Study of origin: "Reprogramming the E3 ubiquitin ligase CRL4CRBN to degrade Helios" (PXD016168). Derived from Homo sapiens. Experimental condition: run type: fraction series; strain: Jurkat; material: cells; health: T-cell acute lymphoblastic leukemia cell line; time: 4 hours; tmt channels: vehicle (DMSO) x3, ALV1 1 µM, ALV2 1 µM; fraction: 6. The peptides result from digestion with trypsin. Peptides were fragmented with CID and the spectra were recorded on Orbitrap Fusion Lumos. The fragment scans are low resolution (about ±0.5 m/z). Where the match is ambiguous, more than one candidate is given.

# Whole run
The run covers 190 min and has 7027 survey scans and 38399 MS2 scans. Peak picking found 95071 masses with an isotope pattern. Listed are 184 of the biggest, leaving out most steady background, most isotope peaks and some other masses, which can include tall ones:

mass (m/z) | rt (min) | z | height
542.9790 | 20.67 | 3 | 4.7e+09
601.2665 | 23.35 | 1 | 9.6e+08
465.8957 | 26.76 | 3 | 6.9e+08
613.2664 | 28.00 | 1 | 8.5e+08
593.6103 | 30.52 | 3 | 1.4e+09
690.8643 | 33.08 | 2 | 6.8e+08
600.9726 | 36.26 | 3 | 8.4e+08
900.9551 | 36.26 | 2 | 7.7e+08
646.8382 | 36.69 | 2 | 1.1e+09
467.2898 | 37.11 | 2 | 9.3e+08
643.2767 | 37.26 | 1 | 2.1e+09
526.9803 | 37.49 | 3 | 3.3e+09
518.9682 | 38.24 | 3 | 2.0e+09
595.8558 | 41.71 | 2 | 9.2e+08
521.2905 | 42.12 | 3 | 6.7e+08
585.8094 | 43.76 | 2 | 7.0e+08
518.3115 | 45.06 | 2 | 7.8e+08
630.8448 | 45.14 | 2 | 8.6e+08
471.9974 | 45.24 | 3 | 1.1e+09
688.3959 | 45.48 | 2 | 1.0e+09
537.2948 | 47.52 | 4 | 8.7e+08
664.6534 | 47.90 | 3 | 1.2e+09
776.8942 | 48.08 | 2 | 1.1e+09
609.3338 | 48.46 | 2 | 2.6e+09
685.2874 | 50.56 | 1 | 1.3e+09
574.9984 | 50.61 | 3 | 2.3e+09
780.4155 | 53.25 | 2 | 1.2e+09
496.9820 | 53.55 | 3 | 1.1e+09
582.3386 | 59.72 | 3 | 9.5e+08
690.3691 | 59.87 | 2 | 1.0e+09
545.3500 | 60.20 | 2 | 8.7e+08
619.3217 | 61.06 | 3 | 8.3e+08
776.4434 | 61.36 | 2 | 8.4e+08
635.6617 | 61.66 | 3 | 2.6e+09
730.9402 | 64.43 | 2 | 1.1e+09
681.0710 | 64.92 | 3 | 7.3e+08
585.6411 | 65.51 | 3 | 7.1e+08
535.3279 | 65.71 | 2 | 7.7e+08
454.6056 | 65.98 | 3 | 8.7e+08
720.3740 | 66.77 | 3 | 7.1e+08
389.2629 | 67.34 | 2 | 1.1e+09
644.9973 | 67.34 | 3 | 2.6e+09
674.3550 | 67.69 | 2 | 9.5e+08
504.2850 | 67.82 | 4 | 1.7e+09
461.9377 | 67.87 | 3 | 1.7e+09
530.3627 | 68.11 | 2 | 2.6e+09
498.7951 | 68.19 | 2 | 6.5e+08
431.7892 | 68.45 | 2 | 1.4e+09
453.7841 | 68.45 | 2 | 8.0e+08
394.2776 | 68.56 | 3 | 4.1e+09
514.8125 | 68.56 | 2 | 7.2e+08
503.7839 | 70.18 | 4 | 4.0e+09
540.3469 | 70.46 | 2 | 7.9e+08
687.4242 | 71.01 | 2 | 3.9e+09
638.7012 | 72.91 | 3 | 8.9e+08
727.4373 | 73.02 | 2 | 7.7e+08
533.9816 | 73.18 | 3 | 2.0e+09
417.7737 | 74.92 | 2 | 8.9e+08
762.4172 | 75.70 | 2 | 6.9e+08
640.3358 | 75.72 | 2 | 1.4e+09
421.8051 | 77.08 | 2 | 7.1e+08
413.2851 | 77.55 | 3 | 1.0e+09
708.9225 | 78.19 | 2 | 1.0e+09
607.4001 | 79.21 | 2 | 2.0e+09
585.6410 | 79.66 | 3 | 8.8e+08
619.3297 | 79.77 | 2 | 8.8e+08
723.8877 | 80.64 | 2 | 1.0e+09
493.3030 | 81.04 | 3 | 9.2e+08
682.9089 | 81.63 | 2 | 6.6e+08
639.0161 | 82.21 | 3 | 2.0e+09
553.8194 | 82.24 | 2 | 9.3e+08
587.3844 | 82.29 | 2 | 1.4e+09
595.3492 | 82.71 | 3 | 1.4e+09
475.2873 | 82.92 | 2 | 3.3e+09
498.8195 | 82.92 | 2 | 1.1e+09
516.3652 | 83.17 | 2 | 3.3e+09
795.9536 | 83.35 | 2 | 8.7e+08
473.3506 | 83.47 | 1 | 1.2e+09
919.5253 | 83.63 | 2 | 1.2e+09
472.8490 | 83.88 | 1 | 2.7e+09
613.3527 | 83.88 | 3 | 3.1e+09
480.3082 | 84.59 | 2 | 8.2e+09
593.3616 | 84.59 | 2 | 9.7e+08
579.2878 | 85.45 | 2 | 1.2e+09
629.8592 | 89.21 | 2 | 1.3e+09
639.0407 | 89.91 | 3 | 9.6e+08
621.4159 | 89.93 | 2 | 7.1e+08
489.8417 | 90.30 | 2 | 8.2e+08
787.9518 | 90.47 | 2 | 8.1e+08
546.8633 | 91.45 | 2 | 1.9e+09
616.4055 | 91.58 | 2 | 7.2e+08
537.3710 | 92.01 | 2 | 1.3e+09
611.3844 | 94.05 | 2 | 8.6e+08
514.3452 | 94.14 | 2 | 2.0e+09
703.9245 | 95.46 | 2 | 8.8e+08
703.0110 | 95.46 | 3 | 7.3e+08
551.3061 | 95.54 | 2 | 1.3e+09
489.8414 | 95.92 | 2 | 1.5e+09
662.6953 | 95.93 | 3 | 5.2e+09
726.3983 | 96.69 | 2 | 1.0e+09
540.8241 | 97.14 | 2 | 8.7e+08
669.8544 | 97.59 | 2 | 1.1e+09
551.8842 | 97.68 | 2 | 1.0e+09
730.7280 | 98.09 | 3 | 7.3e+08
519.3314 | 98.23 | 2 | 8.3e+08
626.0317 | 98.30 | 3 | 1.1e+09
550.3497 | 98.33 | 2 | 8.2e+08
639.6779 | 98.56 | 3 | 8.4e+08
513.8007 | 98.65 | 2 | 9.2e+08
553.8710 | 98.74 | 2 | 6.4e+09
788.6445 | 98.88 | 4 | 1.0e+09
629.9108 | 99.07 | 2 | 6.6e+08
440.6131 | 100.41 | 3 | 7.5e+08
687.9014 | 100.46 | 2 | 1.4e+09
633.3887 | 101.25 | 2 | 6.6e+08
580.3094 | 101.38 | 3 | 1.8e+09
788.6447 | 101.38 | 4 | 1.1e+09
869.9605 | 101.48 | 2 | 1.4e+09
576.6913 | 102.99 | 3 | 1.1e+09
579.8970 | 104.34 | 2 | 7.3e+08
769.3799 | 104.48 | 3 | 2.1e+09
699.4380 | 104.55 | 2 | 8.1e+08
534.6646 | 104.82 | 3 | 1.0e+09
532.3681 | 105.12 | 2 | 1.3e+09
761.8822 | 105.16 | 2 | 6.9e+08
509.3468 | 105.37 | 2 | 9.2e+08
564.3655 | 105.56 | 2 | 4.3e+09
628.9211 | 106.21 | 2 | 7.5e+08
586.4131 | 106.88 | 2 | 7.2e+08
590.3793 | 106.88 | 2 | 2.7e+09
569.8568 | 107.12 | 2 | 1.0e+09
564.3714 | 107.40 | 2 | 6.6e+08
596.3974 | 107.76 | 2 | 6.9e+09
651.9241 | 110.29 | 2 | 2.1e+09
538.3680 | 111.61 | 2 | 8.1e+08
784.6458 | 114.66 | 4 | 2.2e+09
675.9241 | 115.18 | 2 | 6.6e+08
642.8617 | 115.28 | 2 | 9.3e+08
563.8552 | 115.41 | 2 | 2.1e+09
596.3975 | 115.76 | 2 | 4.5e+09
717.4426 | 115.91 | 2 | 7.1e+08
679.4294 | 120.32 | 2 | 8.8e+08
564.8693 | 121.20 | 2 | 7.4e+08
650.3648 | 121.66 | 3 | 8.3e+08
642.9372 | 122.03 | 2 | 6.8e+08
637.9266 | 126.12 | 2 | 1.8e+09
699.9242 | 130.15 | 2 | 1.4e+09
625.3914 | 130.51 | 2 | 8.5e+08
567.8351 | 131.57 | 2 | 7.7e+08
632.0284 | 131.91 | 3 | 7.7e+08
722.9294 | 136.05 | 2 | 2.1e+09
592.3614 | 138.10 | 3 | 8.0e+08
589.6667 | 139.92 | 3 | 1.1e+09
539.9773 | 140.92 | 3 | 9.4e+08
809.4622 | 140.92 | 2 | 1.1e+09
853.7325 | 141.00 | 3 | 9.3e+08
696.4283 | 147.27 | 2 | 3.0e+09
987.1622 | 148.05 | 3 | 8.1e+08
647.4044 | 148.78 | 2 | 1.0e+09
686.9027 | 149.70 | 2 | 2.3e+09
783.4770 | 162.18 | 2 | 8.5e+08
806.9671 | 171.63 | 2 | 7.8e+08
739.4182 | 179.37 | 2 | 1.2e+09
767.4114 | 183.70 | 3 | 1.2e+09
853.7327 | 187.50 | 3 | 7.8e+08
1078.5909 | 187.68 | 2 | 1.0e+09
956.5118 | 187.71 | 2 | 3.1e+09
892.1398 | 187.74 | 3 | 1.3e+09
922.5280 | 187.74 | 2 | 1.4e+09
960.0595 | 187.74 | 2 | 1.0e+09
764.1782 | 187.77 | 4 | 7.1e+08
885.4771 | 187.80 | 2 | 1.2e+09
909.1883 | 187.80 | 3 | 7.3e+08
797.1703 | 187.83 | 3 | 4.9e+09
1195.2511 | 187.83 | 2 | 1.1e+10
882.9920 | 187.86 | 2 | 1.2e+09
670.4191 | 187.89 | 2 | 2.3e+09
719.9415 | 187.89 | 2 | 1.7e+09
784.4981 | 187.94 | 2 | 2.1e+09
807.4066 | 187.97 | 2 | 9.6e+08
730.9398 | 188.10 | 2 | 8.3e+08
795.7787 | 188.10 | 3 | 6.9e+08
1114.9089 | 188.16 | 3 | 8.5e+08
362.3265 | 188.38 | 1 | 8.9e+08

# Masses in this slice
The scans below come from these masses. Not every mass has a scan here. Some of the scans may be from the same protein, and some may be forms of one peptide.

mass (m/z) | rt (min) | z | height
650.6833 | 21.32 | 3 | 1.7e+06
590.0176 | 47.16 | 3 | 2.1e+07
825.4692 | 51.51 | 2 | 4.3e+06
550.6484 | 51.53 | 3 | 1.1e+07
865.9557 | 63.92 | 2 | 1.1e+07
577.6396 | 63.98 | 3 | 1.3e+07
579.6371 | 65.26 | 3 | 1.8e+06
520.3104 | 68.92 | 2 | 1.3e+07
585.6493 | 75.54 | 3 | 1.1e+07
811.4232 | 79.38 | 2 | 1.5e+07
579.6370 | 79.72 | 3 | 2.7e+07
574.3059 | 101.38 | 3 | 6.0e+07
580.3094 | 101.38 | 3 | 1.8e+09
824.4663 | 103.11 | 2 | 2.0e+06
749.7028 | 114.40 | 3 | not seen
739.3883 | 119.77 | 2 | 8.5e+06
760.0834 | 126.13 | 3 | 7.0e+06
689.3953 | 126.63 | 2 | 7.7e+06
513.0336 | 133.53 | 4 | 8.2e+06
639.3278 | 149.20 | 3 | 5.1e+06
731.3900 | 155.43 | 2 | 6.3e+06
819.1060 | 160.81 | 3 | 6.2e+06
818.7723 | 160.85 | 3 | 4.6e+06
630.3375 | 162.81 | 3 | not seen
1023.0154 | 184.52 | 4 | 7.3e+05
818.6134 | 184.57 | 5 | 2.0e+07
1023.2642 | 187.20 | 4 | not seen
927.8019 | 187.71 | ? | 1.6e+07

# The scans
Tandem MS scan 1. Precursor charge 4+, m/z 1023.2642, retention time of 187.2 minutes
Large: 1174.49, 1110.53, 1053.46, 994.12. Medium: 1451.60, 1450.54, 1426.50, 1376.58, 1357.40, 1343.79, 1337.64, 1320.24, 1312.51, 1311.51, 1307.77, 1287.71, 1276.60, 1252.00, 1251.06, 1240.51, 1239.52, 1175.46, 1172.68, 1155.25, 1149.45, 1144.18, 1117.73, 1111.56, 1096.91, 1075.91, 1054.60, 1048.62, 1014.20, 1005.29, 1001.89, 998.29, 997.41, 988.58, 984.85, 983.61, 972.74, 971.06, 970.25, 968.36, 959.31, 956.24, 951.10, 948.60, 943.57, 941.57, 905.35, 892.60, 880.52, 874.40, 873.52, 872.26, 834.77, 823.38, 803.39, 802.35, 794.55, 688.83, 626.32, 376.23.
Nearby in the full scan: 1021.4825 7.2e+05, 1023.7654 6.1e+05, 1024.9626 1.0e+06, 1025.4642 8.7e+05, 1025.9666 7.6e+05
Ion assignments:
* 376.23 = y1
* 626.32 = y3
* 1053.46 = y7
* 1110.53 = y8
* 1239.52 = y9
* 1376.58 = y10
* 688.83 = y10²⁺
* 997.41 = y16²⁺
* 1075.91 = y18²⁺
* 1144.18 = y19²⁺
* 1172.68 = y20²⁺
* 1320.24 = y23²⁺
* 880.52 = y23³⁺
* 972.74 = y25³⁺
* 1096.91 = y29³⁺
* 802.35 = b5
* 1174.49 = b9
* 1337.64 = b10
* 1450.54 = b11
* 794.55 = b12²⁺
* 873.52 = b14²⁺
* 1251.06 = b22²⁺
* 1307.77 = b23²⁺
* 872.26 = b23³⁺
* 1357.40 = b24²⁺
* 905.35 = b24³⁺
* 994.12 = b26³⁺
* 1117.73 = b30³⁺
* 1048.62 = b18²⁺ or y27³⁺
* 803.39 = b5+i
* 1054.60 = y7+i
* 1111.56 = y8+i
* 1175.46 = b9+i
* 1240.51 = y9+i
* 1451.60 = b11+i
Best hit: [TMT6plex]-SALWDSGLDYLHGTGHGVGSFLNVHEGPC[Carbamidomethyl]GISYK[TMT6plex] via the M+1 peak, 0.98

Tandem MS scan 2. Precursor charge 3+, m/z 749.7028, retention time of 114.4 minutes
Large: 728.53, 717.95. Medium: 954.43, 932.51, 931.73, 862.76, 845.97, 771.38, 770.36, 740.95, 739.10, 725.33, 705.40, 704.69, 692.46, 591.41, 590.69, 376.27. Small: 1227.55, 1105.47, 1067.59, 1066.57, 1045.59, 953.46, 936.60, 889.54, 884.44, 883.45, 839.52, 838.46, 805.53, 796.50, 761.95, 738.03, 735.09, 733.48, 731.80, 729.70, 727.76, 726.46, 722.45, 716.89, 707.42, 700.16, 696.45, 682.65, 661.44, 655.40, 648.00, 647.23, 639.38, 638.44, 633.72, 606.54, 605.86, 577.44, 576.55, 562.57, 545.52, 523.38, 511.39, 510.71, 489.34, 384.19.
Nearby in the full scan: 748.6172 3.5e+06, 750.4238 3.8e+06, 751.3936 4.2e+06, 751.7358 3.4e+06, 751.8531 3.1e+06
Ion assignments:
* 376.27 = y1
* 523.38 = y2
* 725.33 = y4
* 838.46 = y5
* 953.46 = y6
* 1066.57 = y7
* 739.10 = y10²⁺
* 655.40 = b3
* 770.36 = b4
* 883.45 = b5
* 510.71 = b6²⁺
* 590.69 = b7²⁺
* 704.69 = b9²⁺
* 862.76 = b12²⁺
* 707.42 = y4-H2O
* 726.46 = y4+i
* 771.38 = b4+i
* 1067.59 = y7+i
Best hit: [TMT6plex]-FYDDLHC[Carbamidomethyl]IDISDM[Oxidation]K[TMT6plex] via the M+1 peak, 0.99

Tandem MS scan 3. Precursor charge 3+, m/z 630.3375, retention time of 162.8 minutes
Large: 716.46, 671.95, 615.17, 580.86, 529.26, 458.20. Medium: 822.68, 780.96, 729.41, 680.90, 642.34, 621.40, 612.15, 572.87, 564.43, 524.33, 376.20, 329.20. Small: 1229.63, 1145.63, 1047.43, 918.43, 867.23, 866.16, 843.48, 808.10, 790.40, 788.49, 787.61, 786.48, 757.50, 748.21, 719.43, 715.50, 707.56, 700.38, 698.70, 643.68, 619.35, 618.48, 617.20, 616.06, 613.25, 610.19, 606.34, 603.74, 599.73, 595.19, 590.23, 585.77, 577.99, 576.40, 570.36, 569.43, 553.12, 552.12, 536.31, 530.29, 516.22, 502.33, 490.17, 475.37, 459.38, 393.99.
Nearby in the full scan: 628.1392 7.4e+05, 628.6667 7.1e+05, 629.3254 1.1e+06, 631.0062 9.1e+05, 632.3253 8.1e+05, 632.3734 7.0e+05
Ion assignments:
* 329.20 = y3
* 458.20 = y4
* 529.26 = y5
* 642.34 = y6
* 729.41 = y7
* 585.77 = y11²⁺
* 606.34 = b3
* 719.43 = b4
* 790.40 = b5
* 918.43 = b6
* 1047.43 = b7
* 524.33 = b7²⁺
* 580.86 = b8²⁺
* 680.90 = b10²⁺
* 716.46 = b11²⁺
* 780.96 = b12²⁺
* 1229.63 = b9-H2O
* 671.95 = b10-H2O²⁺
* 707.56 = b11-H2O²⁺
* 459.38 = y4+i
* 530.29 = y5+i
Best hit: [TMT6plex]-FNDLAQELSIAEPGR, 0.99

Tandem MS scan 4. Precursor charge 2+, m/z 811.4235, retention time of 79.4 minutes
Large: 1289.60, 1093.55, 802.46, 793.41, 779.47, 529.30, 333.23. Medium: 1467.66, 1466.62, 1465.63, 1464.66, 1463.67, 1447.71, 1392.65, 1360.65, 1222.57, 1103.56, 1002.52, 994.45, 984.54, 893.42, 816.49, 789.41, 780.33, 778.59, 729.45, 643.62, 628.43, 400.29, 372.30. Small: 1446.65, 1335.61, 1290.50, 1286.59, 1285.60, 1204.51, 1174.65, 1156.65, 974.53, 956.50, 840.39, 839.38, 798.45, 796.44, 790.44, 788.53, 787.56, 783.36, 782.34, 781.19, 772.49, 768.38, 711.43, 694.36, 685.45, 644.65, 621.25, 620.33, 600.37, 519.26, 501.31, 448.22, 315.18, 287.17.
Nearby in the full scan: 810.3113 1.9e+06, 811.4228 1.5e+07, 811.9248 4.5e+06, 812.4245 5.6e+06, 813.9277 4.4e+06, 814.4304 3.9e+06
Ion assignments:
* 333.23 = y3
* 448.22 = y4
* 519.26 = y5
* 620.33 = y6
* 893.42 = y8
* 994.45 = y9
* 1093.55 = y10
* 1222.57 = y11
* 1335.61 = y12
* 287.17 = b1
* 400.29 = b2
* 529.30 = b3
* 628.43 = b4
* 729.45 = b5
* 816.49 = b6
* 1002.52 = b7
* 1103.56 = b8
* 1174.65 = b9
* 1289.60 = b10
* 1360.65 = b11
* 1447.71 = b12
* 315.18 = y3-H2O
* 789.41 = y7-NH3
* 1204.51 = y11-H2O
* 711.43 = b5-H2O
* 798.45 = b6-H2O
* 984.54 = b7-H2O
* 1156.65 = b9-H2O
* 372.30 = a2
* 501.31 = a3
* 600.37 = a4
* 974.53 = a7
* 802.46 = prec-H2O²⁺
* 790.44 = y7-NH3+i
* 1290.50 = b10+i
Best hit: [TMT6plex]-GIEVTSWTADASR, 0.99

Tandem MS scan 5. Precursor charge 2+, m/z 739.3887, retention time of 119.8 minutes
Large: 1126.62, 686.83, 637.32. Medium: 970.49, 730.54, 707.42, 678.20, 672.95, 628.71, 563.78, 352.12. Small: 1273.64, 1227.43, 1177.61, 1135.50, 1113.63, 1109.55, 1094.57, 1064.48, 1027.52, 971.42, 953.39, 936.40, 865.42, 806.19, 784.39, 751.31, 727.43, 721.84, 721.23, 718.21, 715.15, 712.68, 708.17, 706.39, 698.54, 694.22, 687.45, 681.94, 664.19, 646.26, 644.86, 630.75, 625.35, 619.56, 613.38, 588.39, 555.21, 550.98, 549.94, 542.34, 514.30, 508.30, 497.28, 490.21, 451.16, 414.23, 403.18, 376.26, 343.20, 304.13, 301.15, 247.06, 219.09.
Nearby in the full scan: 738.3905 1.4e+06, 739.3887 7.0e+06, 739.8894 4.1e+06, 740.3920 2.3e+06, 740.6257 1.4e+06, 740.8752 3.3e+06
Ion assignments:
* 352.12 = y3
* 451.16 = y4
* 508.30 = y5
* 694.22 = y6
* 751.31 = y7
* 865.42 = y8
* 936.40 = y9
* 343.20 = b1
* 414.23 = b2
* 542.34 = b3
* 613.38 = b4
* 727.43 = b5
* 784.39 = b6
* 970.49 = b7
* 1027.52 = b8
* 1126.62 = b9
* 1273.64 = b10
* 490.21 = y5-H2O
* 1109.55 = b9-NH3
* 514.30 = a3
* 730.54 = prec-H2O²⁺
* 971.42 = b7+i
Best hit: [TMT6plex]-LAQANGWGVM[Oxidation]VS, 0.99

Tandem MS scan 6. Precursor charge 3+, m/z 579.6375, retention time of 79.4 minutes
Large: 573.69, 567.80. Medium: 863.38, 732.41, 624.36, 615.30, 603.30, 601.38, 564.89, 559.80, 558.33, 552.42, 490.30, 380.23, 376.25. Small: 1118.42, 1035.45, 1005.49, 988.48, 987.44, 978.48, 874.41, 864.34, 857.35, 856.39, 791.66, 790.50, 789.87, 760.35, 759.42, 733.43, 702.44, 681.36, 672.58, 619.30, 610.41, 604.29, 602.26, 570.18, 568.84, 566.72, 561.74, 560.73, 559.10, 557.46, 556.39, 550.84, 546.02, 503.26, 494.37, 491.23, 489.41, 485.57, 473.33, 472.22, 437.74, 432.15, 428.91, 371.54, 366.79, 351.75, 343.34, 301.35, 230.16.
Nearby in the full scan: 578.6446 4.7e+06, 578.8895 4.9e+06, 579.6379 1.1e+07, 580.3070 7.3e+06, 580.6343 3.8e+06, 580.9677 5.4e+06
Ion assignments:
* 376.25 = y1
* 619.30 = y3
* 702.44 = y4
* 351.75 = y4²⁺
* 759.42 = y5
* 380.23 = y5²⁺
* 874.41 = y6
* 437.74 = y6²⁺
* 1005.49 = y7
* 503.26 = y7²⁺
* 567.80 = y8²⁺
* 343.34 = b1
* 603.30 = b3
* 732.41 = b4
* 863.38 = b5
* 432.15 = b5²⁺
* 978.48 = b6
* 1035.45 = b7
* 1118.42 = b8
* 559.80 = b8²⁺
* 681.36 = b10²⁺
* 601.38 = y3-H2O
* 856.39 = y6-H2O
* 987.44 = y7-H2O
* 494.37 = y7-H2O²⁺
* 550.84 = b8-H2O²⁺
* 490.30 = y2 or b2
* 615.30 = b9-H2O²⁺ or y9-H2O²⁺
* 624.36 = y9²⁺ or b9²⁺
* 573.69 = prec-H2O³⁺
* 604.29 = b3+i
* 733.43 = b4+i
* 760.35 = y5+i
* 864.34 = b5+i
* 988.48 = y7-H2O+i
Best hit: [TMT6plex]-LM[Oxidation]IEMDGT[Dehydrated]ENK[TMT6plex], 0.90

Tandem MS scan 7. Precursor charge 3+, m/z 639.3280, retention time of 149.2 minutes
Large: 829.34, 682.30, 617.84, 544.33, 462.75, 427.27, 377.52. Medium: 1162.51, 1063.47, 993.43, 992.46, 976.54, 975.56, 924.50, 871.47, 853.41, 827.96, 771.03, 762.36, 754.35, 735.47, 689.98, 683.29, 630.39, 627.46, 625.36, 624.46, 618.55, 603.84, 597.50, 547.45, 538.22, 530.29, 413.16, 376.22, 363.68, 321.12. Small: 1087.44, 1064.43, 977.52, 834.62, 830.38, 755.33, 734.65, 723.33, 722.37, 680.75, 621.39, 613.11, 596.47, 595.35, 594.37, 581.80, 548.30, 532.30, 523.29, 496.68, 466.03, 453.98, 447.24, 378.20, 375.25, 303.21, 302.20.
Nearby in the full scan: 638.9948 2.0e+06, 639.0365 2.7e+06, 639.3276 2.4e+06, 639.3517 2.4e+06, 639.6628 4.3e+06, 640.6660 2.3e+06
Ion assignments:
* 375.25 = y3
* 538.22 = y4
* 625.36 = y5
* 682.30 = y6
* 829.34 = y7
* 992.46 = y8
* 496.68 = y8²⁺
* 1063.47 = y9
* 532.30 = y9²⁺
* 1162.51 = y10
* 581.80 = y10²⁺
* 321.12 = b3²⁺
* 754.35 = b4
* 377.52 = b4²⁺
* 853.41 = b5
* 427.27 = b5²⁺
* 924.50 = b6
* 462.75 = b6²⁺
* 1087.44 = b7
* 544.33 = b7²⁺
* 617.84 = b8²⁺
* 689.98 = b10²⁺
* 827.96 = b12²⁺
* 871.47 = b13²⁺
* 523.29 = y9-H2O²⁺
* 762.36 = b11-H2O²⁺
* 683.29 = y6+i
* 755.33 = b4+i
* 830.38 = y7+i
* 993.43 = y8+i
* 1064.43 = y9+i
Best hit: [TMT6plex]-HC[Carbamidomethyl]NIVAYFGSYLSR, 0.99

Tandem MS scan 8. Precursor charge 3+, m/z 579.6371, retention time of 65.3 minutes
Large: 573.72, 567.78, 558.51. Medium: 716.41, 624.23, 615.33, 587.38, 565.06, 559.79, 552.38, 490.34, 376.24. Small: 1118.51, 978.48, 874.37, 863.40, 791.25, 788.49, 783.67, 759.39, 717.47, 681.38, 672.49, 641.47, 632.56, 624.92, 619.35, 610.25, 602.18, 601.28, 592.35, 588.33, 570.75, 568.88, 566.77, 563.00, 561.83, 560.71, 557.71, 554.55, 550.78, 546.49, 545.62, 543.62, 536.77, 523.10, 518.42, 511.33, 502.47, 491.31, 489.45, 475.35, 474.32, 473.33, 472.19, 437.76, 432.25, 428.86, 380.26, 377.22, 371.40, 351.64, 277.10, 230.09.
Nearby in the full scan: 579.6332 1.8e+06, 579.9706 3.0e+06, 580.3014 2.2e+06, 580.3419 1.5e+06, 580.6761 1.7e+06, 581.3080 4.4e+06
Same precursor as scan 6, but 14 min earlier. A modification may sit on another residue here, which would move the fragments between the two sites. Shared peaks include scan 6's b8²⁺, b10²⁺, y1, y3, y5, y5²⁺, y6 and y6²⁺.
Ion assignments:
* 376.24 = y1
* 490.34 = y2
* 619.35 = y3
* 759.39 = y5
* 380.26 = y5²⁺
* 874.37 = y6
* 437.76 = y6²⁺
* 511.33 = y7²⁺
* 474.32 = b2
* 587.38 = b3
* 716.41 = b4
* 863.40 = b5
* 432.25 = b5²⁺
* 978.48 = b6
* 518.42 = b7²⁺
* 1118.51 = b8
* 559.79 = b8²⁺
* 624.23 = b9²⁺
* 681.38 = b10²⁺
* 473.33 = y2-NH3
* 550.78 = b8-H2O²⁺
* 615.33 = b9-H2O²⁺
* 573.72 = prec-H2O³⁺
* 377.22 = y1+i
* 475.35 = b2+i
* 491.31 = y2+i
* 588.33 = b3+i
* 717.47 = b4+i
Best hit: [TMT6plex]-LMIEM[Oxidation]DGT[Dehydrated]ENK[TMT6plex], 0.90

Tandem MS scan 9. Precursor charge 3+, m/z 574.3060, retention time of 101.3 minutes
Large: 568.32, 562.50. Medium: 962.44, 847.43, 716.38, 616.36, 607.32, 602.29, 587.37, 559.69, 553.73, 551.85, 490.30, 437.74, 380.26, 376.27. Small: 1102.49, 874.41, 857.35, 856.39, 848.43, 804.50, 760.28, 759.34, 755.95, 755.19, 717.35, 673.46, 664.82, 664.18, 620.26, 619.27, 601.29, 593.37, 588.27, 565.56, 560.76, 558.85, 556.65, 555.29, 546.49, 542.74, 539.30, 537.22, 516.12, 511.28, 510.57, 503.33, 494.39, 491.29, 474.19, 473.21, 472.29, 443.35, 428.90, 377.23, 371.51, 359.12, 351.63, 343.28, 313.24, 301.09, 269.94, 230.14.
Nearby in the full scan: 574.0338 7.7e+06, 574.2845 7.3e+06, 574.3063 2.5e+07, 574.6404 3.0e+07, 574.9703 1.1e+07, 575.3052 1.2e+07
Against scan 8, this peptide measures about 15.99 Da lighter. The peaks in common include scan 8's b4, y1, y2, y3, y5, y5²⁺, y6 and y6²⁺. Shifted by that mass, divided by the ion's charge: scan 8's b5 to 847.43, b6 to 962.44, b8 to 1102.49, b8²⁺ to 551.85, b9²⁺ to 616.36.
Ion assignments:
* 376.27 = y1
* 490.30 = y2
* 619.27 = y3
* 351.63 = y4²⁺
* 759.34 = y5
* 380.26 = y5²⁺
* 874.41 = y6
* 437.74 = y6²⁺
* 503.33 = y7²⁺
* 343.28 = b1
* 587.37 = b3
* 716.38 = b4
* 847.43 = b5
* 962.44 = b6
* 1102.49 = b8
* 551.85 = b8²⁺
* 616.36 = b9²⁺
* 673.46 = b10²⁺
* 472.29 = y2-H2O
* 601.29 = y3-H2O
* 602.29 = y3-NH3
* 856.39 = y6-H2O
* 857.35 = y6-NH3
* 494.39 = y7-H2O²⁺
* 542.74 = b8-H2O²⁺
* 607.32 = b9-H2O²⁺
* 377.23 = y1+i
* 491.29 = y2+i
* 588.27 = b3+i
* 620.26 = y3+i
* 717.35 = b4+i
* 760.28 = y5+i
* 848.43 = b5+i
Best hit: [TMT6plex]-LMIEMDGT[Dehydrated]ENK[TMT6plex], 0.85; or something else, 0.15

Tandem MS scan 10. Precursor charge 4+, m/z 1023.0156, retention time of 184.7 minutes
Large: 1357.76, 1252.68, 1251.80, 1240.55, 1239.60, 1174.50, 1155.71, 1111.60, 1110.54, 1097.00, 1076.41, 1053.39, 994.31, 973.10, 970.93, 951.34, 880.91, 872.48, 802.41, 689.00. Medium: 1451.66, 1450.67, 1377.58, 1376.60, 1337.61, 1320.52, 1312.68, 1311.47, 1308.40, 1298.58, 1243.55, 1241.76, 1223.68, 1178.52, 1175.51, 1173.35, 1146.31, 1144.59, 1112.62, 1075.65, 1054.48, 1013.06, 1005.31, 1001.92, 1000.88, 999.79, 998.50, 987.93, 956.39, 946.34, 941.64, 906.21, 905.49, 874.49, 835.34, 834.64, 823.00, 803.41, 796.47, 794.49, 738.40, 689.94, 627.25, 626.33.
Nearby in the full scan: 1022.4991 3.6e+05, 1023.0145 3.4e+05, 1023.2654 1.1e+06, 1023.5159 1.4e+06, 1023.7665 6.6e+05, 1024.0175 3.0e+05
Ion assignments:
* 626.33 = y3
* 796.47 = y5
* 956.39 = y6
* 1053.39 = y7
* 1110.54 = y8
* 1239.60 = y9
* 1376.60 = y10
* 689.00 = y10²⁺
* 738.40 = y11²⁺
* 1075.65 = y18²⁺
* 1251.80 = y22²⁺
* 1320.52 = y23²⁺
* 802.41 = b5
* 946.34 = b7
* 1174.50 = b9
* 1337.61 = b10
* 1450.67 = b11
* 794.49 = b12²⁺
* 823.00 = b13²⁺
* 1013.06 = b27³⁺
* 1298.58 = b23-H2O²⁺
* 803.41 = b5+i
* 1054.48 = y7+i
* 1175.51 = b9+i
* 1240.55 = y9+i
* 1377.58 = y10+i
* 1451.66 = b11+i
Best hit: [TMT6plex]-SALWDSGLDYLHGTGHGVGSFLNVHEGPC[Carbamidomethyl]GISYK[TMT6plex], 0.99

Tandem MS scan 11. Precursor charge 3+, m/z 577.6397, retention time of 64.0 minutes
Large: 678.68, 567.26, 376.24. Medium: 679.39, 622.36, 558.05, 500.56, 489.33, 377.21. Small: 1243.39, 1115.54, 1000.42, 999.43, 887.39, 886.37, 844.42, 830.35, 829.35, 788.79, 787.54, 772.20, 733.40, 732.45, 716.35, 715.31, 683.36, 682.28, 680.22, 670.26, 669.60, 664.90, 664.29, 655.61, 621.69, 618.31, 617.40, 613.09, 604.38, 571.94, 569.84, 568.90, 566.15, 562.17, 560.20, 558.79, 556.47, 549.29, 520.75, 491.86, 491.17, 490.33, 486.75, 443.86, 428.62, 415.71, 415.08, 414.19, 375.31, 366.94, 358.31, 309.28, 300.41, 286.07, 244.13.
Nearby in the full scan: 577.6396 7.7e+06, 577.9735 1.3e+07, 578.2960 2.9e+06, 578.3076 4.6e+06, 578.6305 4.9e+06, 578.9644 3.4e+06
Ion assignments:
* 376.24 = y1
* 489.33 = y2
* 617.40 = y3
* 309.28 = y3²⁺
* 732.45 = y4
* 682.28 = b4
* 829.35 = b5
* 886.37 = b6
* 999.43 = b7
* 500.56 = b7²⁺
* 558.05 = b8²⁺
* 621.69 = b9²⁺
* 678.68 = b10²⁺
* 377.21 = y1+i
* 490.33 = y2+i
* 618.31 = y3+i
* 683.36 = b4+i
Best hit: [TMT6plex]-SDSYM[Oxidation]GLDQIK[TMT6plex], 0.99

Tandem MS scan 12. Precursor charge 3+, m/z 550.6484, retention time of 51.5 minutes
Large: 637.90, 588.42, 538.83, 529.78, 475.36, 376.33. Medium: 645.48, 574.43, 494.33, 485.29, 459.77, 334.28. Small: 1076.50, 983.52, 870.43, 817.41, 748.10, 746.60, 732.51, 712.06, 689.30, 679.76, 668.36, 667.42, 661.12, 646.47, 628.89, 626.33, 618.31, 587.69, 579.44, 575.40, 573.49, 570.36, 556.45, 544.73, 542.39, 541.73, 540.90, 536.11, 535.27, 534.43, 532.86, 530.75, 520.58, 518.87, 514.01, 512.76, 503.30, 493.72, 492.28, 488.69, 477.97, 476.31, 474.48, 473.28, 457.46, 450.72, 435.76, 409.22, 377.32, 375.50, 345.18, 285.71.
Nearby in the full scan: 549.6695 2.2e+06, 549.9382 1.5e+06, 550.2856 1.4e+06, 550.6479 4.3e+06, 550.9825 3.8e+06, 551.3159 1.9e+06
Ion assignments:
* 376.33 = y1
* 475.36 = y2
* 574.43 = y3
* 645.48 = y4
* 732.51 = y5
* 817.41 = b5
* 459.77 = b6²⁺
* 503.30 = b7²⁺
* 1076.50 = b8
* 538.83 = b8²⁺
* 588.42 = b9²⁺
* 637.90 = b10²⁺
* 494.33 = b7-H2O²⁺
* 529.78 = b8-H2O²⁺
* 579.44 = b9-H2O²⁺
* 628.89 = b10-H2O²⁺
* 377.32 = y1+i
* 476.31 = y2+i
* 575.40 = y3+i
* 646.47 = y4+i
Best hit: [TMT6plex]-N[Deamidated]C[Carbamidomethyl]IAQTSAVVK[TMT6plex], 0.98

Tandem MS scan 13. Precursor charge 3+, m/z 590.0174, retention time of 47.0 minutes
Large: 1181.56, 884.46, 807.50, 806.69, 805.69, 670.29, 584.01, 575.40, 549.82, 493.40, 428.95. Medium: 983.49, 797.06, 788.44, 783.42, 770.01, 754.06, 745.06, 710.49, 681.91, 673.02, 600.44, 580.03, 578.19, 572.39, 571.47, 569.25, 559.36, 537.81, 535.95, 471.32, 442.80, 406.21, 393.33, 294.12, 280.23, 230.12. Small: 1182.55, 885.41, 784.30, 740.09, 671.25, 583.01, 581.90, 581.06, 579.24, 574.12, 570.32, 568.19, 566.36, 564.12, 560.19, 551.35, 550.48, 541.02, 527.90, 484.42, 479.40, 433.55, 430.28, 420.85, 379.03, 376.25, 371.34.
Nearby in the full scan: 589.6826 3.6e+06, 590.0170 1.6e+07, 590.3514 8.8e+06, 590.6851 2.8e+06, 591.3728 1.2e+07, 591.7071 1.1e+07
Ion assignments:
* 406.21 = y4
* 569.25 = y5
* 670.29 = y6
* 783.42 = y7
* 884.46 = y8
* 983.49 = y9
* 1181.56 = y11
* 294.12 = b1²⁺
* 393.33 = b3²⁺
* 493.40 = b5²⁺
* 549.82 = b6²⁺
* 600.44 = b7²⁺
* 681.91 = b8²⁺
* 710.49 = b9²⁺
* 754.06 = b10²⁺
* 541.02 = b6-H2O²⁺
* 673.02 = b8-H2O²⁺
* 745.06 = b10-H2O²⁺
* 788.44 = b11-H2O²⁺
* 559.36 = a1
* 442.80 = y8²⁺ or b4²⁺
* 584.01 = prec-H2O³⁺
* 570.32 = y5+i
* 671.25 = y6+i
* 784.30 = y7+i
* 885.41 = y8+i
* 1182.55 = y11+i
Best hit: [TMT6plex]-K[TMT6plex]PTVTLTYGSSR, 0.99

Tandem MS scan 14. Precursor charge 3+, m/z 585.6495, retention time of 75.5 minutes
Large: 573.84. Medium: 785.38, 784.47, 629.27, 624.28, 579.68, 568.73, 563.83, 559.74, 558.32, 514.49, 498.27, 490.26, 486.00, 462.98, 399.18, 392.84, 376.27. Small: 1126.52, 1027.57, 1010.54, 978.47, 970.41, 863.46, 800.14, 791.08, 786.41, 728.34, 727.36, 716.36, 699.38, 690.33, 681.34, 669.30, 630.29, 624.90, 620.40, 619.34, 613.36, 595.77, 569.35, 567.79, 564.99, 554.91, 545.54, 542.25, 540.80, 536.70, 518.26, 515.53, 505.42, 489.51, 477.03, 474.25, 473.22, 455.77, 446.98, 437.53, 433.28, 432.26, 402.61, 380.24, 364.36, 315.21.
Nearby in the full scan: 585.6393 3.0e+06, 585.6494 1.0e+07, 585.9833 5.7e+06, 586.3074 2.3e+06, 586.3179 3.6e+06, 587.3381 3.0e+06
Compared with scan 5, the neutral mass is about 277.16 Da heavier. Shared peaks include scan 5's b3, b4, b5, b6, b7, b8 and b9. Moved by the same mass: scan 5's y3 to 629.27 (y5 here), y4 to 728.34 (y6 here), y5 to 785.38 (y7 here).
Ion assignments:
* 399.18 = y3
* 498.27 = y4
* 629.27 = y5
* 728.34 = y6
* 785.38 = y7
* 542.25 = b3
* 613.36 = b4
* 727.36 = b5
* 784.47 = b6
* 970.41 = b7
* 1027.57 = b8
* 514.49 = b8²⁺
* 1126.52 = b9
* 563.83 = b9²⁺
* 791.08 = b13²⁺
* 392.84 = b6²⁺ or y7²⁺
* 486.00 = b7²⁺ or y8²⁺
* 579.68 = prec-H2O³⁺
* 630.29 = y5+i
* 786.41 = y7+i
Best hit: [TMT6plex]-LAQANGWGVMVSHR, 0.99

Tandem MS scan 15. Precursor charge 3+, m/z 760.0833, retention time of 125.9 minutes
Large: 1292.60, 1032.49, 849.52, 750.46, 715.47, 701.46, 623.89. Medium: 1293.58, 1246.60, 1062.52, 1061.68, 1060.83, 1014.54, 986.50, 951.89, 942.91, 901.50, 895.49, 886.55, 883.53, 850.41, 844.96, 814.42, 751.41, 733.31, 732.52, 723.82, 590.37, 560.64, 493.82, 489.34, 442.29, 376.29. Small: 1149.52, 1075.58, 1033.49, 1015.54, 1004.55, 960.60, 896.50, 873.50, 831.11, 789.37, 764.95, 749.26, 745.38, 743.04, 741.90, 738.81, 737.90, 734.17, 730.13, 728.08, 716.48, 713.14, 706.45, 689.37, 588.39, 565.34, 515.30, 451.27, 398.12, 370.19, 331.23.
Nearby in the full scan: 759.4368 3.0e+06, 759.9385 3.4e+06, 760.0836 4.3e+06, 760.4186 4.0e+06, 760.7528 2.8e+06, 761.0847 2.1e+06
Ion assignments:
* 376.29 = y1
* 489.34 = y2
* 590.37 = y3
* 750.46 = y4
* 849.52 = y5
* 986.50 = y6
* 493.82 = y6²⁺
* 1149.52 = y7
* 1246.60 = y8
* 623.89 = y8²⁺
* 689.37 = y9²⁺
* 789.37 = y11²⁺
* 960.60 = y14²⁺
* 588.39 = b3
* 701.46 = b4
* 814.42 = b5
* 901.50 = b6
* 1032.49 = b7
* 565.34 = b8²⁺
* 1292.60 = b9
* 715.47 = b10²⁺
* 764.95 = b11²⁺
* 844.96 = b12²⁺
* 895.49 = b13²⁺
* 723.82 = y10-H2O²⁺
* 883.53 = b6-H2O
* 1014.54 = b7-H2O
* 706.45 = b10-H2O²⁺
* 886.55 = b13-H2O²⁺
* 942.91 = b14-H2O²⁺
* 331.23 = a1
* 873.50 = a6
* 733.31 = y10²⁺ or y4-NH3
* 751.41 = y4+i
* 850.41 = y5+i
* 1033.49 = b7+i
* 1293.58 = b9+i
Best hit: [TMT6plex]-EQTLISMPYHVC[Carbamidomethyl]TLK[TMT6plex], 0.99

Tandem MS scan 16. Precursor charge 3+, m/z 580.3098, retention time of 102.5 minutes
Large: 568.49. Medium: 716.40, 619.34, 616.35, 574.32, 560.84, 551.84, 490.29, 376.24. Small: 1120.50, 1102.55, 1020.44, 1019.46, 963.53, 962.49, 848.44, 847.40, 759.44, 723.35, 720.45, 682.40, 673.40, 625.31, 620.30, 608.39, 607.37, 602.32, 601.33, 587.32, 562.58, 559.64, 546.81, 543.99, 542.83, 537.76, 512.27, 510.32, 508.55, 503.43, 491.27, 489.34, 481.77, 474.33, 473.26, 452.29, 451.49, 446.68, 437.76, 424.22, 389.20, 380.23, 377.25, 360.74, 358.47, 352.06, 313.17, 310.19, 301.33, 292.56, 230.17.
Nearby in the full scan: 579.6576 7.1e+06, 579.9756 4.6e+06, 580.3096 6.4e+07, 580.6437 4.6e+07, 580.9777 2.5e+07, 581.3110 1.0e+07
Against scan 9, the neutral mass is about 18.01 Da heavier. Shared peaks include that scan's b3, b4, b5, b6, y1, y2 and y3. Moved by the same mass, divided by the ion's charge: scan 9's b8 to 1120.50, b8²⁺ to 560.84, b9²⁺ to 625.31, y4²⁺ to 360.74, y5²⁺ to 389.20.
Ion assignments:
* 376.24 = y1
* 490.29 = y2
* 619.34 = y3
* 360.74 = y4²⁺
* 389.20 = y5²⁺
* 587.32 = b3
* 716.40 = b4
* 847.40 = b5
* 962.49 = b6
* 1019.46 = b7
* 510.32 = b7²⁺
* 1120.50 = b8
* 560.84 = b8²⁺
* 625.31 = b9²⁺
* 602.32 = y3-NH3
* 380.23 = y5-H2O²⁺
* 437.76 = y6-H2O²⁺
* 551.84 = b8-H2O²⁺
* 616.35 = b9-H2O²⁺
* 673.40 = b10-H2O²⁺
* 574.32 = prec-H2O³⁺
* 377.25 = y1+i
* 491.27 = y2+i
* 620.30 = y3+i
* 848.44 = b5+i
* 963.53 = b6+i
* 1020.44 = b7+i
Best hit: [TMT6plex]-LMIEMDGTENK[TMT6plex], 0.99

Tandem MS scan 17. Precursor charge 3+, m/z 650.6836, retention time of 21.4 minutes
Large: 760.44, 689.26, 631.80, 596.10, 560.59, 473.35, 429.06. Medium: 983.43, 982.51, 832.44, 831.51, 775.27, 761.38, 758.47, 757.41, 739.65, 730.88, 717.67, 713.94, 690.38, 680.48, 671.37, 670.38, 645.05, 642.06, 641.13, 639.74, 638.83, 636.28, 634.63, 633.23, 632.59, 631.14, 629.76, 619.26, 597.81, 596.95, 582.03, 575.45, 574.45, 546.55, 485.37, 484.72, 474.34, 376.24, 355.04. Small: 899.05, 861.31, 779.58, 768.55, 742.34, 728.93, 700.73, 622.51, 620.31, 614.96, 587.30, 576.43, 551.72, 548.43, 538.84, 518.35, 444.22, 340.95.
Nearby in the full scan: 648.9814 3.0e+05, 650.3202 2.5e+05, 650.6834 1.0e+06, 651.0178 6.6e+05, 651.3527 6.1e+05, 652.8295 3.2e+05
Ion assignments:
* 376.24 = y1
* 473.35 = y2
* 574.45 = y3
* 760.44 = y5
* 831.51 = y6
* 484.72 = y7²⁺
* 597.81 = y9²⁺
* 641.13 = y10²⁺
* 444.22 = b2
* 670.38 = b4
* 757.41 = b5
* 982.51 = b7
* 560.59 = b8²⁺
* 596.10 = b9²⁺
* 631.80 = b10²⁺
* 739.65 = b12²⁺
* 622.51 = b10-H2O²⁺
* 689.26 = b11²⁺ or y4
* 474.34 = y2+i
* 575.45 = y3+i
* 761.38 = y5+i
Best hit: [TMT6plex]-DVPESPQHAADTPK[TMT6plex], 0.99

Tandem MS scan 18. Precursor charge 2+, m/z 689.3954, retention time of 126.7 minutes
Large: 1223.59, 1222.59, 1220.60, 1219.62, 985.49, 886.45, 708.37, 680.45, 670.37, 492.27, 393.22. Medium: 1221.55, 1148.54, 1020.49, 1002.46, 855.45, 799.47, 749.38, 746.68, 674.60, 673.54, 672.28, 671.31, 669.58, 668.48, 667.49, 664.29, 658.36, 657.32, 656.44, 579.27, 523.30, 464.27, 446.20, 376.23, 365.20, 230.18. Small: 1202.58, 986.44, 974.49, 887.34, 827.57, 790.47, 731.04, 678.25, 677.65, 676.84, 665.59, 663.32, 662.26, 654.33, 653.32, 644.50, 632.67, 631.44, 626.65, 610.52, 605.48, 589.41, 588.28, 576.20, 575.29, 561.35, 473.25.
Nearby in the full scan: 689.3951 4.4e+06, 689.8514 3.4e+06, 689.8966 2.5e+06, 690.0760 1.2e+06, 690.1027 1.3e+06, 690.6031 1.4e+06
Ion assignments:
* 376.23 = y1
* 523.30 = y2
* 670.37 = y3
* 799.47 = y4
* 886.45 = y5
* 985.49 = y6
* 393.22 = b1
* 492.27 = b2
* 579.27 = b3
* 708.37 = b4
* 855.45 = b5
* 1002.46 = b6
* 653.32 = y3-NH3
* 561.35 = b3-H2O
* 365.20 = a1
* 464.27 = a2
* 974.49 = a6
* 680.45 = prec-H2O²⁺
* 671.31 = y3+i
* 887.34 = y5+i
* 986.44 = y6+i
Best hit: [TMT6plex]-YVSEFFK[TMT6plex], 0.99

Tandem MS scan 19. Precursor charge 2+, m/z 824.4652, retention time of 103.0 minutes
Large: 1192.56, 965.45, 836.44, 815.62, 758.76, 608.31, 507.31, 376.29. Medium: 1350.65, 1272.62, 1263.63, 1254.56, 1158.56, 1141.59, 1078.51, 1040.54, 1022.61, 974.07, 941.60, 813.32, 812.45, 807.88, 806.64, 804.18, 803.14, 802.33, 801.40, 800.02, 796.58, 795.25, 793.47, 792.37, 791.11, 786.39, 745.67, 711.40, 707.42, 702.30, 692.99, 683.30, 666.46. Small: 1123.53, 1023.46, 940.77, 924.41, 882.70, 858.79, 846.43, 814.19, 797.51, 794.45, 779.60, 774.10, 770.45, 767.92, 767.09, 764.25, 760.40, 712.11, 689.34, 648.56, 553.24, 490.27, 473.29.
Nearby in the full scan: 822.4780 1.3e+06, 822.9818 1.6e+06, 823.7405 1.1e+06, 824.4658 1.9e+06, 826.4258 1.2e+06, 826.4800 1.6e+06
Ion assignments:
* 376.29 = y1
* 507.31 = y2
* 608.31 = y3
* 707.42 = y4
* 836.44 = y5
* 965.45 = y6
* 1078.51 = y7
* 1192.56 = y8
* 1263.63 = y9
* 1350.65 = y10
* 711.40 = y11²⁺
* 767.92 = y12²⁺
* 683.30 = b7
* 812.45 = b8
* 941.60 = b9
* 1040.54 = b10
* 1141.59 = b11
* 1272.62 = b12
* 490.27 = y2-NH3
* 553.24 = b6-NH3
* 666.46 = b7-NH3
* 924.41 = b9-NH3
* 1022.61 = b10-H2O
* 1123.53 = b11-H2O
* 1254.56 = b12-H2O
* 815.62 = prec-H2O²⁺
* 1023.46 = b10-H2O+i
Best hit: LLASANLEEVTMK[TMT6plex], 0.99

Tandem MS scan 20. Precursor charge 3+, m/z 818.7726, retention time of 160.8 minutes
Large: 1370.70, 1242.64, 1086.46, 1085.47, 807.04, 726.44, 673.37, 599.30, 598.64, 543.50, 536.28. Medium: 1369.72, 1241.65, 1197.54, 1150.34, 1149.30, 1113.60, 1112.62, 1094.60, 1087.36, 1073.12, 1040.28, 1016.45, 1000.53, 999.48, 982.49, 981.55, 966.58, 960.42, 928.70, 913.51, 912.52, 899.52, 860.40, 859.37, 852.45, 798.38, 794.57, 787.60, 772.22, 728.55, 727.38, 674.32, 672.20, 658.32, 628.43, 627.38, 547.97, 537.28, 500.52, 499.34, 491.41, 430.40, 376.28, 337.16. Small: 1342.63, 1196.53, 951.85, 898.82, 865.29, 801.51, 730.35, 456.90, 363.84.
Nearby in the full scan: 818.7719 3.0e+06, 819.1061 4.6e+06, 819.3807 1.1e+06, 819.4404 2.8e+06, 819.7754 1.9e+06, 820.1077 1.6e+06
Ion assignments:
* 376.28 = y1
* 536.28 = y2
* 673.37 = y3
* 337.16 = y3²⁺
* 859.37 = y4
* 430.40 = y4²⁺
* 1085.47 = y6
* 543.50 = y6²⁺
* 1342.63 = y8
* 499.34 = b3
* 627.38 = b4
* 726.44 = b5
* 912.52 = b6
* 999.48 = b7
* 1112.62 = b8
* 1241.65 = b9
* 1369.72 = b10
* 798.38 = b12²⁺
* 960.42 = b14²⁺
* 1040.28 = b15²⁺
* 1196.53 = y7-NH3
* 981.55 = b7-H2O
* 1094.60 = b8-H2O
* 547.97 = b8-H2O²⁺
* 537.28 = y2+i
* 628.43 = b4+i
* 674.32 = y3+i
* 727.38 = b5+i
* 860.40 = y4+i
* 1086.46 = y6+i
Best hit: [TMT6plex]-GLVQVWSLEQPEWHC[Carbamidomethyl]K[TMT6plex], 0.99

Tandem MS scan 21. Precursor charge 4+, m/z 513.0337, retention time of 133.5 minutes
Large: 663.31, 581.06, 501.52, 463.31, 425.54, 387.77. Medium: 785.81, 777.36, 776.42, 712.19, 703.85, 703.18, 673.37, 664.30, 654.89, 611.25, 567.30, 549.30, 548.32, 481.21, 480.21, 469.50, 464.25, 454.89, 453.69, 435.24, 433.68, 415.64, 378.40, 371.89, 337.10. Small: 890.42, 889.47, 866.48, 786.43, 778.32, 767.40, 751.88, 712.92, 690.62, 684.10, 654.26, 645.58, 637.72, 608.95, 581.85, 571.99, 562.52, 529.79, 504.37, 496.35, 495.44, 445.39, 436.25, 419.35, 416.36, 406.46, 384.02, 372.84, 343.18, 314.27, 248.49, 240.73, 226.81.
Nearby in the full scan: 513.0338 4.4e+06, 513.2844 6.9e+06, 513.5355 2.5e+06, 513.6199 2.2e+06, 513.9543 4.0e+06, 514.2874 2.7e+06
Ion assignments:
* 435.24 = y3
* 548.32 = y4
* 663.31 = y5
* 776.42 = y6
* 445.39 = y7²⁺
* 562.52 = y9²⁺
* 611.25 = y10²⁺
* 654.26 = y11²⁺
* 712.19 = y12²⁺
* 785.81 = y13²⁺
* 343.18 = b1
* 480.21 = b2
* 240.73 = b2²⁺
* 314.27 = b3²⁺
* 371.89 = b4²⁺
* 581.06 = b8²⁺
* 387.77 = b8³⁺
* 425.54 = b9³⁺
* 501.52 = b11³⁺
* 481.21 = b2+i
* 664.30 = y5+i
Best hit: [TMT6plex]-LHFDSPPHLLDIYPR, 0.99

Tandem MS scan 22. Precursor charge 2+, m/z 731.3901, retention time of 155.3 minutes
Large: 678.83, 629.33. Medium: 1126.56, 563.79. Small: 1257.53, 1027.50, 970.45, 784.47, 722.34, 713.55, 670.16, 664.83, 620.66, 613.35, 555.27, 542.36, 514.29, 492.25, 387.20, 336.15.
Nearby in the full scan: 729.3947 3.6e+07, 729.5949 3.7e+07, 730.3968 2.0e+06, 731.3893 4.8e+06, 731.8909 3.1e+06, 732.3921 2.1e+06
Compared with scan 5, the neutral mass is about 16.00 Da lighter. Shared peaks include scan 5's b3, b4, b6, b7, b8 and b9. Shifted by that mass: that scan's b10 to 1257.53, y3 to 336.15, y5 to 492.25.
Ion assignments:
* 336.15 = y3
* 492.25 = y5
* 542.36 = b3
* 613.35 = b4
* 784.47 = b6
* 970.45 = b7
* 1027.50 = b8
* 1126.56 = b9
* 563.79 = b9²⁺
* 1257.53 = b10
* 514.29 = a3
* 722.34 = prec-H2O²⁺
Best hit: [TMT6plex]-LAQANGWGVMVS, 0.90

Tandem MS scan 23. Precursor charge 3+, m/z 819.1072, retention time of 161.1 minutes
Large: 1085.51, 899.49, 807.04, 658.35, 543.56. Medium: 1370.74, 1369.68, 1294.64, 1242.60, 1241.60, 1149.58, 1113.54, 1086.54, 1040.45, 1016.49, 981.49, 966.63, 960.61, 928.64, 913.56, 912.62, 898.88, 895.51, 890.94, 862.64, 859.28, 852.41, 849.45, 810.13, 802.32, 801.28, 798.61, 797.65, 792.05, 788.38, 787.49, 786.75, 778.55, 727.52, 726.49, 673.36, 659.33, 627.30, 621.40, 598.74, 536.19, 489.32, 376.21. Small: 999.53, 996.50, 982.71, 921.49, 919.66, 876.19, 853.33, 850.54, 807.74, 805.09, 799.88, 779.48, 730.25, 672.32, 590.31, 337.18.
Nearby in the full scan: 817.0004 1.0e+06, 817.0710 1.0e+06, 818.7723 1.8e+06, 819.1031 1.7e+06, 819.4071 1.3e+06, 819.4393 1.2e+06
Ion assignments:
* 376.21 = y1
* 536.19 = y2
* 673.36 = y3
* 337.18 = y3²⁺
* 859.28 = y4
* 1085.51 = y6
* 543.56 = y6²⁺
* 672.32 = y8²⁺
* 627.30 = b4
* 726.49 = b5
* 912.62 = b6
* 999.53 = b7
* 1241.60 = b9
* 621.40 = b9²⁺
* 1369.68 = b10
* 1040.45 = b15²⁺
* 895.51 = b6-NH3
* 727.52 = b5+i
* 1086.54 = y6+i
* 1370.74 = b10+i
Best hit: [TMT6plex]-GLVQVWSLEQPEWHC[Carbamidomethyl]K[TMT6plex] via the M+1 peak, 0.98

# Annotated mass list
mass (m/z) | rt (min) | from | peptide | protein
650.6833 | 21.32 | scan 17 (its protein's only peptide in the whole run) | [TMT6plex]-DVPESPQHAADTPK[TMT6plex] | YJU2B (rests on one peptide)
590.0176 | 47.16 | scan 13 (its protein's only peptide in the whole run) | [TMT6plex]-K[TMT6plex]PTVTLTYGSSR | ZC3H14 (rests on one peptide)
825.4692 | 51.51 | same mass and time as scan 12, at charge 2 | [TMT6plex]-N[Deamidated]C[Carbamidomethyl]IAQTSAVVK[TMT6plex] | MIX23
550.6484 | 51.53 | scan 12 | [TMT6plex]-N[Deamidated]C[Carbamidomethyl]IAQTSAVVK[TMT6plex] | MIX23
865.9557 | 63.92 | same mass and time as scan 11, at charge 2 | [TMT6plex]-SDSYM[Oxidation]GLDQIK[TMT6plex] | SEC63
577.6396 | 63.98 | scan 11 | [TMT6plex]-SDSYM[Oxidation]GLDQIK[TMT6plex] | SEC63
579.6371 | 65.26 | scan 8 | [TMT6plex]-LMIEM[Oxidation]DGT[Dehydrated]ENK[TMT6plex] | ENO1
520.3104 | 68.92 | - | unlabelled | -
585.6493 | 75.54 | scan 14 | [TMT6plex]-LAQANGWGVMVSHR | ENO1
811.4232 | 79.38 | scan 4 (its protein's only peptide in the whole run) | [TMT6plex]-GIEVTSWTADASR | MFHAS1 (rests on one peptide)
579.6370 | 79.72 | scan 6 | [TMT6plex]-LM[Oxidation]IEMDGT[Dehydrated]ENK[TMT6plex] | ENO1
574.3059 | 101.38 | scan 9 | [TMT6plex]-LMIEMDGT[Dehydrated]ENK[TMT6plex] | ENO1
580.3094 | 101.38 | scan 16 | [TMT6plex]-LMIEMDGTENK[TMT6plex] | ENO1
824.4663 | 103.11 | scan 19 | LLASANLEEVTMK[TMT6plex] | DEK
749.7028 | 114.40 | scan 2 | [TMT6plex]-FYDDLHC[Carbamidomethyl]IDISDM[Oxidation]K[TMT6plex] via the M+1 peak | RABEPK
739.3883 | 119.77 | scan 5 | [TMT6plex]-LAQANGWGVM[Oxidation]VS | ENO1
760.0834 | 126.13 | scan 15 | [TMT6plex]-EQTLISMPYHVC[Carbamidomethyl]TLK[TMT6plex] | SEC63
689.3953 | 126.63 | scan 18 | [TMT6plex]-YVSEFFK[TMT6plex] | TASOR
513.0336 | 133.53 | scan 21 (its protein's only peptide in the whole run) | [TMT6plex]-LHFDSPPHLLDIYPR | POC1B (rests on one peptide)
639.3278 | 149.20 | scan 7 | [TMT6plex]-HC[Carbamidomethyl]NIVAYFGSYLSR | MAP4K5
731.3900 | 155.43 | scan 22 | [TMT6plex]-LAQANGWGVMVS | ENO1
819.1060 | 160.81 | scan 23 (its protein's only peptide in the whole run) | [TMT6plex]-GLVQVWSLEQPEWHC[Carbamidomethyl]K[TMT6plex] via the M+1 peak | WRAP73 (rests on one peptide)
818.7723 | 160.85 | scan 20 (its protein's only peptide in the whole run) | [TMT6plex]-GLVQVWSLEQPEWHC[Carbamidomethyl]K[TMT6plex] | WRAP73 (rests on one peptide)
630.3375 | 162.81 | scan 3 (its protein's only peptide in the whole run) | [TMT6plex]-FNDLAQELSIAEPGR | CRAMP1 (rests on one peptide)
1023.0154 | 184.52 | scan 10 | [TMT6plex]-SALWDSGLDYLHGTGHGVGSFLNVHEGPC[Carbamidomethyl]GISYK[TMT6plex] | XPNPEP1
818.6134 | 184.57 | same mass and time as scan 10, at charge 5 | [TMT6plex]-SALWDSGLDYLHGTGHGVGSFLNVHEGPC[Carbamidomethyl]GISYK[TMT6plex] | XPNPEP1
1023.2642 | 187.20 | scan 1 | [TMT6plex]-SALWDSGLDYLHGTGHGVGSFLNVHEGPC[Carbamidomethyl]GISYK[TMT6plex] via the M+1 peak | XPNPEP1
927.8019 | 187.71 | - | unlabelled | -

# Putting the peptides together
- Scans 5, 6, 8, 9, 14, 16 and 22: 3 peptides of Alpha-enolase (ENO1, P06733). These scans cover residues 93-103 and 359-372 of its 434 residues.
- Scans 11 and 15: 2 peptides of Translocation protein SEC63 homolog (SEC63, Q9UGP8). These scans cover residues 660-674 and 700-710 of its 760 residues.